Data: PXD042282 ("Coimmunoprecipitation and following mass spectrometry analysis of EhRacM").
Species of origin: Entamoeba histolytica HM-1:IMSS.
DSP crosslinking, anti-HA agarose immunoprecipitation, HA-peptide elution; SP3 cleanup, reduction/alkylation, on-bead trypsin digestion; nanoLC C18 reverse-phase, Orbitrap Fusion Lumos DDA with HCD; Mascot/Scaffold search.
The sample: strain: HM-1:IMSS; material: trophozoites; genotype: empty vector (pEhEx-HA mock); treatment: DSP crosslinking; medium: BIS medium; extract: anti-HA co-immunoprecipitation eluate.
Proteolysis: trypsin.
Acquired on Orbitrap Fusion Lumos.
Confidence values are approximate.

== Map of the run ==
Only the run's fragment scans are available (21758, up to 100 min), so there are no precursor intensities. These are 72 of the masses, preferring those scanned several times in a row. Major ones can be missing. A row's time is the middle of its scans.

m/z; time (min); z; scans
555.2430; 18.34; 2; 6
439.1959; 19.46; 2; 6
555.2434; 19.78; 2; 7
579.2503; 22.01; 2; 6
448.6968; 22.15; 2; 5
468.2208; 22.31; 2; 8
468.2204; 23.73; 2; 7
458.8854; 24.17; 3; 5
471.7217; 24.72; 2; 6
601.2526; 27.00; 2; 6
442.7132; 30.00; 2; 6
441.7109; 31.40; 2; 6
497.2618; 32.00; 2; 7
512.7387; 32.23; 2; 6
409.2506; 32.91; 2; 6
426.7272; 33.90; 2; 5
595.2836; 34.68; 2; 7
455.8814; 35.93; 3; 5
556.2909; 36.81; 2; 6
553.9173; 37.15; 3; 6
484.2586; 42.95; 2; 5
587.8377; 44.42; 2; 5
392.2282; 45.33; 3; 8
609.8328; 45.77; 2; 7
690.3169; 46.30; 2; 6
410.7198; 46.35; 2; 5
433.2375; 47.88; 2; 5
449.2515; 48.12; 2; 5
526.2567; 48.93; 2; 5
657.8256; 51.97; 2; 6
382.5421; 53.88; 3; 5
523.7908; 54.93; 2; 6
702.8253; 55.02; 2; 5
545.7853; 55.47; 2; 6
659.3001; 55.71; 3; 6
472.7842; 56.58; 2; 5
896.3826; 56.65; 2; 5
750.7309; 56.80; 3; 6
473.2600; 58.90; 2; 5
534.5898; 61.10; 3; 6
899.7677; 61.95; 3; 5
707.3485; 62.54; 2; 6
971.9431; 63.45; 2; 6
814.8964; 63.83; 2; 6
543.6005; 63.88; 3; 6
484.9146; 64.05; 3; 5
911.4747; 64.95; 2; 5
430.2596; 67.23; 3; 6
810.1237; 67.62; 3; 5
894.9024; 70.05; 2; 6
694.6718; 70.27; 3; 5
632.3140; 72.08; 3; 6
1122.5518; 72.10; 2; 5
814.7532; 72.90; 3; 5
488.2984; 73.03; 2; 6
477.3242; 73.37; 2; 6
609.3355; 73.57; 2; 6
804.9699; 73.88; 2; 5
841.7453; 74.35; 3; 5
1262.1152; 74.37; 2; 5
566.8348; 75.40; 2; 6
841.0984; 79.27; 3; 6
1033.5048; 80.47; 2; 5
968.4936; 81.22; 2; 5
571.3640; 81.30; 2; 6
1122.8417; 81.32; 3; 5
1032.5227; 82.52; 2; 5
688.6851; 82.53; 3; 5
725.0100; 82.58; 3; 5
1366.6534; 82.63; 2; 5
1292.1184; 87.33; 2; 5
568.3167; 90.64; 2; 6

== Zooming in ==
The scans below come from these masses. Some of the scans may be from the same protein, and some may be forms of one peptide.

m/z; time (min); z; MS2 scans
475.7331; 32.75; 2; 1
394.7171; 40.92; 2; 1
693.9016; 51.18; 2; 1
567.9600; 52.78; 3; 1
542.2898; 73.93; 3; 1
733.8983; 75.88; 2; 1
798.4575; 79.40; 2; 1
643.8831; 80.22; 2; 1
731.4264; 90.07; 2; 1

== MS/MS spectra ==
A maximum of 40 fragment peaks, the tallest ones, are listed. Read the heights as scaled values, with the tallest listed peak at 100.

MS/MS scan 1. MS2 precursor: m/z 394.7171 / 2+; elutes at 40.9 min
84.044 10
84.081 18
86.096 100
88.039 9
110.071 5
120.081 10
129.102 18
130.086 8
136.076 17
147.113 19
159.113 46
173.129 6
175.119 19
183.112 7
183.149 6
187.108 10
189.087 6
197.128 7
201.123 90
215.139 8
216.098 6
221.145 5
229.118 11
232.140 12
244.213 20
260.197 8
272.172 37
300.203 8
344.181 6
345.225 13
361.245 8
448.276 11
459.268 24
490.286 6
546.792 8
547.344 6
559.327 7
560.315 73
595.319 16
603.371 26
Candidate sequences:
* DLTNLGR [good]
Identified fragments:
84.044 10 unassigned
84.081 18 unassigned
86.096 100 imm(L/I)
88.039 9 a1
110.071 5 unassigned
120.081 10 unassigned
129.102 18 unassigned
130.086 8 unassigned
136.076 17 unassigned
147.113 19 unassigned
159.113 46 unassigned
173.129 6 unassigned
175.119 19 y1
183.112 7 unassigned
183.149 6 unassigned
187.108 10 unassigned
189.087 6 unassigned
197.128 7 LT-H2O internal
201.123 90 a2
215.139 8 LT internal
216.098 6 TN internal
221.145 5 unassigned
229.118 11 b2
232.140 12 y2
244.213 20 unassigned
260.197 8 unassigned
272.172 37 unassigned
300.203 8 unassigned
344.181 6 unassigned
345.225 13 y3
361.245 8 unassigned
448.276 11 unassigned
459.268 24 y4
490.286 6 unassigned
546.792 8 unassigned
547.344 6 unassigned
559.327 7 unassigned
560.315 73 y5
595.319 16 unassigned
603.371 26 unassigned

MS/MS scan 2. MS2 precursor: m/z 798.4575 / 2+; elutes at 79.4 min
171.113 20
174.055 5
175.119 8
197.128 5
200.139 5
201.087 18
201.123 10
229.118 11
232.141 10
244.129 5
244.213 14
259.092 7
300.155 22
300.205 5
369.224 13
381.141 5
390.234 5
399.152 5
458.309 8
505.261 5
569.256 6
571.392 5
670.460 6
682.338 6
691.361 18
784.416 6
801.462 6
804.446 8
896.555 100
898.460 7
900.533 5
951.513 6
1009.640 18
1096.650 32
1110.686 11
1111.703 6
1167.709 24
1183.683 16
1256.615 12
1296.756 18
Candidate sequences:
* GLEEGTLPEVILIGR [firm]
Identified fragments:
171.113 20 b2
174.055 5 unassigned
175.119 8 y1
197.128 5 unassigned
200.139 5 unassigned
201.087 18 unassigned
201.123 10 EV-CO internal
229.118 11 EV internal
232.141 10 y2
244.129 5 unassigned
244.213 14 unassigned
259.092 7 EE internal
300.155 22 b3
300.205 5 unassigned
369.224 13 unassigned
381.141 5 unassigned
390.234 5 unassigned
399.152 5 unassigned
458.309 8 y4
505.261 5 unassigned
569.256 6 b6-H2O
571.392 5 y5
670.460 6 y6
682.338 6 b7-H2O
691.361 18 unassigned
784.416 6 unassigned
801.462 6 unassigned
804.446 8 unassigned
896.555 100 y8
898.460 7 unassigned
900.533 5 unassigned
951.513 6 unassigned
1009.640 18 y9
1096.650 32 unassigned
1110.686 11 y10
1111.703 6 unassigned
1167.709 24 y11
1183.683 16 unassigned
1256.615 12 unassigned
1296.756 18 y12

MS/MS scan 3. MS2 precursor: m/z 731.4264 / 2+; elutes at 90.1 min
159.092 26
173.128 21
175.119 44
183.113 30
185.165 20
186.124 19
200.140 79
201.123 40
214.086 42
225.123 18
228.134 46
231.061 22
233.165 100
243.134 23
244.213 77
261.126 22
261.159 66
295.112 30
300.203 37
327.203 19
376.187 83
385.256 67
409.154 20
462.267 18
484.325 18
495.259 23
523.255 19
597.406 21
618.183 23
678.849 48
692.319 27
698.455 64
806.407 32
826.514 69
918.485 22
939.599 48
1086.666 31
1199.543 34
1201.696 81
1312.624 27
Candidate sequences:
* FIDFLQTLVPLR [firm]
Identified fragments:
159.092 26 unassigned
173.128 21 unassigned
175.119 44 y1
183.113 30 unassigned
185.165 20 unassigned
186.124 19 unassigned
200.140 79 unassigned
201.123 40 unassigned
214.086 42 unassigned
225.123 18 unassigned
228.134 46 unassigned
231.061 22 unassigned
233.165 100 a2
243.134 23 unassigned
244.213 77 unassigned
261.126 22 unassigned
261.159 66 b2
295.112 30 unassigned
300.203 37 unassigned
327.203 19 unassigned
376.187 83 b3
385.256 67 y3
409.154 20 unassigned
462.267 18 unassigned
484.325 18 y4
495.259 23 a4
523.255 19 b4
597.406 21 y5
618.183 23 unassigned
678.849 48 unassigned
692.319 27 unassigned
698.455 64 y6
806.407 32 unassigned
826.514 69 y7
918.485 22 unassigned
939.599 48 y8
1086.666 31 y9
1199.543 34 unassigned
1201.696 81 y10
1312.624 27 unassigned

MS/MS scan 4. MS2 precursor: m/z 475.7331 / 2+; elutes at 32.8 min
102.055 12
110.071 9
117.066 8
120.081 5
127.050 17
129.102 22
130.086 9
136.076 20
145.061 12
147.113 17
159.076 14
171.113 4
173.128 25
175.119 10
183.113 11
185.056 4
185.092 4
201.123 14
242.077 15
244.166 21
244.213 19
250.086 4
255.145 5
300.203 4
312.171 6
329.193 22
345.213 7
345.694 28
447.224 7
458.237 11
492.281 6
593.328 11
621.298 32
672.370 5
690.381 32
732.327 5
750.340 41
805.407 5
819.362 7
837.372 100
Candidate sequences:
* ISEYEGPR [firm]
Identified fragments:
102.055 12 imm(E)
110.071 9 unassigned
117.066 8 unassigned
120.081 5 unassigned
127.050 17 unassigned
129.102 22 unassigned
130.086 9 unassigned
136.076 20 imm(Y)
145.061 12 unassigned
147.113 17 unassigned
159.076 14 unassigned
171.113 4 unassigned
173.128 25 a2
175.119 10 y1
183.113 11 b2-H2O
185.056 4 unassigned
185.092 4 unassigned
201.123 14 b2
242.077 15 unassigned
244.166 21 unassigned
244.213 19 unassigned
250.086 4 unassigned
255.145 5 y2-NH3
300.203 4 unassigned
312.171 6 unassigned
329.193 22 y3
345.213 7 unassigned
345.694 28 unassigned
447.224 7 unassigned
458.237 11 y4
492.281 6 unassigned
593.328 11 unassigned
621.298 32 y5
672.370 5 unassigned
690.381 32 unassigned
732.327 5 y6-H2O
750.340 41 y6
805.407 5 unassigned
819.362 7 y7-H2O
837.372 100 y7

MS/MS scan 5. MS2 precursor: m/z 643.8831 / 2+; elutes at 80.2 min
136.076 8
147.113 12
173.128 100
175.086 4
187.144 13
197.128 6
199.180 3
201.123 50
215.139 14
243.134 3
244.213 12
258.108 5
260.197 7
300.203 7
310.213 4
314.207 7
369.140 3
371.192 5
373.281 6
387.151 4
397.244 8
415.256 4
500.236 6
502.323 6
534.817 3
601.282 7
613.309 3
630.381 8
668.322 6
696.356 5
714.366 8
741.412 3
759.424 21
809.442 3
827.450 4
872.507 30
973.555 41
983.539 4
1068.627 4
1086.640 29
Candidate sequences:
* SILTLEQEILK [firm]
Identified fragments:
136.076 8 unassigned
147.113 12 y1
173.128 100 a2
175.086 4 unassigned
187.144 13 LT-CO internal
197.128 6 LT-H2O internal
199.180 3 unassigned
201.123 50 b2
215.139 14 LT internal
243.134 3 LE internal
244.213 12 unassigned
258.108 5 EQ internal
260.197 7 y2
300.203 7 unassigned
310.213 4 unassigned
314.207 7 b3
369.140 3 EQE-H2O internal
371.192 5 LEQ internal
373.281 6 y3
387.151 4 EQE internal
397.244 8 b4-H2O
415.256 4 b4
500.236 6 LEQE internal
502.323 6 y4
534.817 3 y9-H2O²⁺
601.282 7 unassigned
613.309 3 unassigned
630.381 8 y5
668.322 6 unassigned
696.356 5 unassigned
714.366 8 unassigned
741.412 3 y6-H2O
759.424 21 y6
809.442 3 unassigned
827.450 4 unassigned
872.507 30 y7
973.555 41 y8
983.539 4 unassigned
1068.627 4 y9-H2O
1086.640 29 y9

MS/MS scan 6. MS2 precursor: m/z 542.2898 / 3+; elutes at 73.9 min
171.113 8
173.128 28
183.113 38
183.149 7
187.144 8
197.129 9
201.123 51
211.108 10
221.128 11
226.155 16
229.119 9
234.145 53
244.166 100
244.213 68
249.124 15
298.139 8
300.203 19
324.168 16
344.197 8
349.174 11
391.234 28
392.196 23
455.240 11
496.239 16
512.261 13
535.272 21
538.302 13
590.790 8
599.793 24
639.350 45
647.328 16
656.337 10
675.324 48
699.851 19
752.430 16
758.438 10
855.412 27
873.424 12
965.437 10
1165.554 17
Candidate sequences:
* FGIHGYPTITFFPK [firm]
Identified fragments:
171.113 8 unassigned
173.128 28 unassigned
183.113 38 unassigned
183.149 7 unassigned
187.144 8 unassigned
197.129 9 unassigned
201.123 51 unassigned
211.108 10 unassigned
221.128 11 unassigned
226.155 16 y2-H2O
229.119 9 unassigned
234.145 53 unassigned
244.166 100 y2
244.213 68 unassigned
249.124 15 unassigned
298.139 8 unassigned
300.203 19 unassigned
324.168 16 unassigned
344.197 8 unassigned
349.174 11 unassigned
391.234 28 y3
392.196 23 FFP internal
455.240 11 b4
496.239 16 unassigned
512.261 13 b5
535.272 21 b10-H2O²⁺
538.302 13 y4
590.790 8 unassigned
599.793 24 unassigned
639.350 45 y5
647.328 16 a6
656.337 10 unassigned
675.324 48 b6
699.851 19 unassigned
752.430 16 y6
758.438 10 unassigned
855.412 27 b8-H2O
873.424 12 b8
965.437 10 unassigned
1165.554 17 unassigned

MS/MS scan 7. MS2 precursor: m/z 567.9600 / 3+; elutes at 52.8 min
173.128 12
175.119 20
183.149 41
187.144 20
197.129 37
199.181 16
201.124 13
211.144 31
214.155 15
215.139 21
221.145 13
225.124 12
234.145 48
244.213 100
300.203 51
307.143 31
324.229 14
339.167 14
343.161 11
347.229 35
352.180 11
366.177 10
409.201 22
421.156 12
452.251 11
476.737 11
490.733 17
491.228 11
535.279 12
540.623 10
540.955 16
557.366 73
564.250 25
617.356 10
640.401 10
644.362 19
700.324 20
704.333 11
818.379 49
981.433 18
Candidate sequences:
* QLDIHNNYM(ox)PILSK [tentative]
Identified fragments:
173.128 12 unassigned
175.119 20 unassigned
183.149 41 unassigned
187.144 20 unassigned
197.129 37 unassigned
199.181 16 unassigned
201.124 13 unassigned
211.144 31 unassigned
214.155 15 a2
215.139 21 unassigned
221.145 13 unassigned
225.124 12 b2-NH3
234.145 48 y2
244.213 100 unassigned
300.203 51 unassigned
307.143 31 unassigned
324.229 14 PIL internal
339.167 14 b3-H2O
343.161 11 unassigned
347.229 35 y3
352.180 11 b6-H2O²⁺
366.177 10 DIH internal
409.201 22 b7-H2O²⁺
421.156 12 unassigned
452.251 11 b4-H2O
476.737 11 unassigned
490.733 17 b8-H2O²⁺
491.228 11 b8-NH3²⁺
535.279 12 unassigned
540.623 10 unassigned
540.955 16 unassigned
557.366 73 y5
564.250 25 b9-H2O²⁺
617.356 10 unassigned
640.401 10 y6-CH4SO
644.362 19 unassigned
700.324 20 unassigned
704.333 11 b6-NH3
818.379 49 b7-NH3
981.433 18 b8-NH3

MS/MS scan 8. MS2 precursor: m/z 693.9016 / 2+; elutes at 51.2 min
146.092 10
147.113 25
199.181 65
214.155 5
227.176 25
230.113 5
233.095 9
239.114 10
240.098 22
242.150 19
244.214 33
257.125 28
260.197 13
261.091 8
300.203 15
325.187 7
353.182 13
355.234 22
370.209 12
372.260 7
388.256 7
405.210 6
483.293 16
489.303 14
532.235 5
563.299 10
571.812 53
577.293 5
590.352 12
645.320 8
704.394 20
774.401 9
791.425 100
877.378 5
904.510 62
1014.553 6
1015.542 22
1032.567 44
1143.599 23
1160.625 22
Candidate sequences:
* LLQQISNTTQLK [firm]
Identified fragments:
146.092 10 unassigned
147.113 25 y1
199.181 65 a2
214.155 5 LQ-CO internal
227.176 25 b2
230.113 5 TQ internal
233.095 9 unassigned
239.114 10 unassigned
240.098 22 unassigned
242.150 19 LQ internal
244.214 33 unassigned
257.125 28 QQ internal
260.197 13 y2
261.091 8 unassigned
300.203 15 unassigned
325.187 7 unassigned
353.182 13 unassigned
355.234 22 b3
370.209 12 LQQ internal
372.260 7 unassigned
388.256 7 y3
405.210 6 unassigned
483.293 16 b4
489.303 14 y4
532.235 5 unassigned
563.299 10 unassigned
571.812 53 y10-H2O²⁺
577.293 5 unassigned
590.352 12 y5
645.320 8 unassigned
704.394 20 y6
774.401 9 y7-NH3
791.425 100 y7
877.378 5 unassigned
904.510 62 y8
1014.553 6 y9-H2O
1015.542 22 y9-NH3
1032.567 44 y9
1143.599 23 y10-NH3
1160.625 22 y10

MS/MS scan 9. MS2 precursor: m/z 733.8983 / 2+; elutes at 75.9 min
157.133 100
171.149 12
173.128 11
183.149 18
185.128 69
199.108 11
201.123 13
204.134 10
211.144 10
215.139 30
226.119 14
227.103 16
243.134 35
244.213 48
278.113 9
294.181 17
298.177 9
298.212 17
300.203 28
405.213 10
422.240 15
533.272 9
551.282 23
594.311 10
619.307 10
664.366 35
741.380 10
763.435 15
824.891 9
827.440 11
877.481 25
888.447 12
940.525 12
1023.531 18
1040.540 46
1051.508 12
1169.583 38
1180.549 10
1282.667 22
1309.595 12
Candidate sequences:
* AIIEYNVLEQFK [firm]
Identified fragments:
157.133 100 a2
171.149 12 unassigned
173.128 11 unassigned
183.149 18 unassigned
185.128 69 b2
199.108 11 unassigned
201.123 13 unassigned
204.134 10 unassigned
211.144 10 unassigned
215.139 30 IE-CO internal
226.119 14 unassigned
227.103 16 unassigned
243.134 35 IE internal
244.213 48 unassigned
278.113 9 YN internal
294.181 17 y2
298.177 9 unassigned
298.212 17 b3
300.203 28 unassigned
405.213 10 y3-NH3
422.240 15 y3
533.272 9 y4-H2O
551.282 23 y4
594.311 10 unassigned
619.307 10 unassigned
664.366 35 y5
741.380 10 unassigned
763.435 15 y6
824.891 9 unassigned
827.440 11 unassigned
877.481 25 y7
888.447 12 unassigned
940.525 12 unassigned
1023.531 18 unassigned
1040.540 46 y8
1051.508 12 unassigned
1169.583 38 y9
1180.549 10 unassigned
1282.667 22 y10
1309.595 12 unassigned

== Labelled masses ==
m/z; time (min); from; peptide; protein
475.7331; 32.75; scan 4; ISEYEGPR; Thioredoxin, putative (C4M1U3)
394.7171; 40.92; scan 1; DLTNLGR; Thioredoxin, putative (C4M1U3)
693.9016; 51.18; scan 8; LLQQISNTTQLK; Thioredoxin, putative (C4M1U3)
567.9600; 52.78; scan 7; QLDIHNNYM(ox)PILSK (uncertain); Thioredoxin, putative (C4M1U3), if the peptide is right
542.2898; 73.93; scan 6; FGIHGYPTITFFPK; Thioredoxin, putative (C4M1U3)
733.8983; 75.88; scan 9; AIIEYNVLEQFK; Thioredoxin, putative (C4M1U3)
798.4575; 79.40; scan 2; GLEEGTLPEVILIGR; 60S ribosomal export protein NMD3 (C4LZ57)
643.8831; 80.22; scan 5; SILTLEQEILK; 60S ribosomal export protein NMD3 (C4LZ57)
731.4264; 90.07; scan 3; FIDFLQTLVPLR; 60S ribosomal export protein NMD3 (C4LZ57)

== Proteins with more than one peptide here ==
- Scans 1, 4, 6, 8 and 9: 5 peptides of Thioredoxin, putative (EHI_027550, C4M1U3). These scans cover residues 66-80, 165-178, 226-237 and 289-300 of its 300 residues. Scan 7 may belong here too.
- Scans 2, 3 and 5: 3 peptides of 60S ribosomal export protein NMD3 (EHI_083120, C4LZ57). These scans cover residues 173-183, 213-224 and 394-408 of its 411 residues.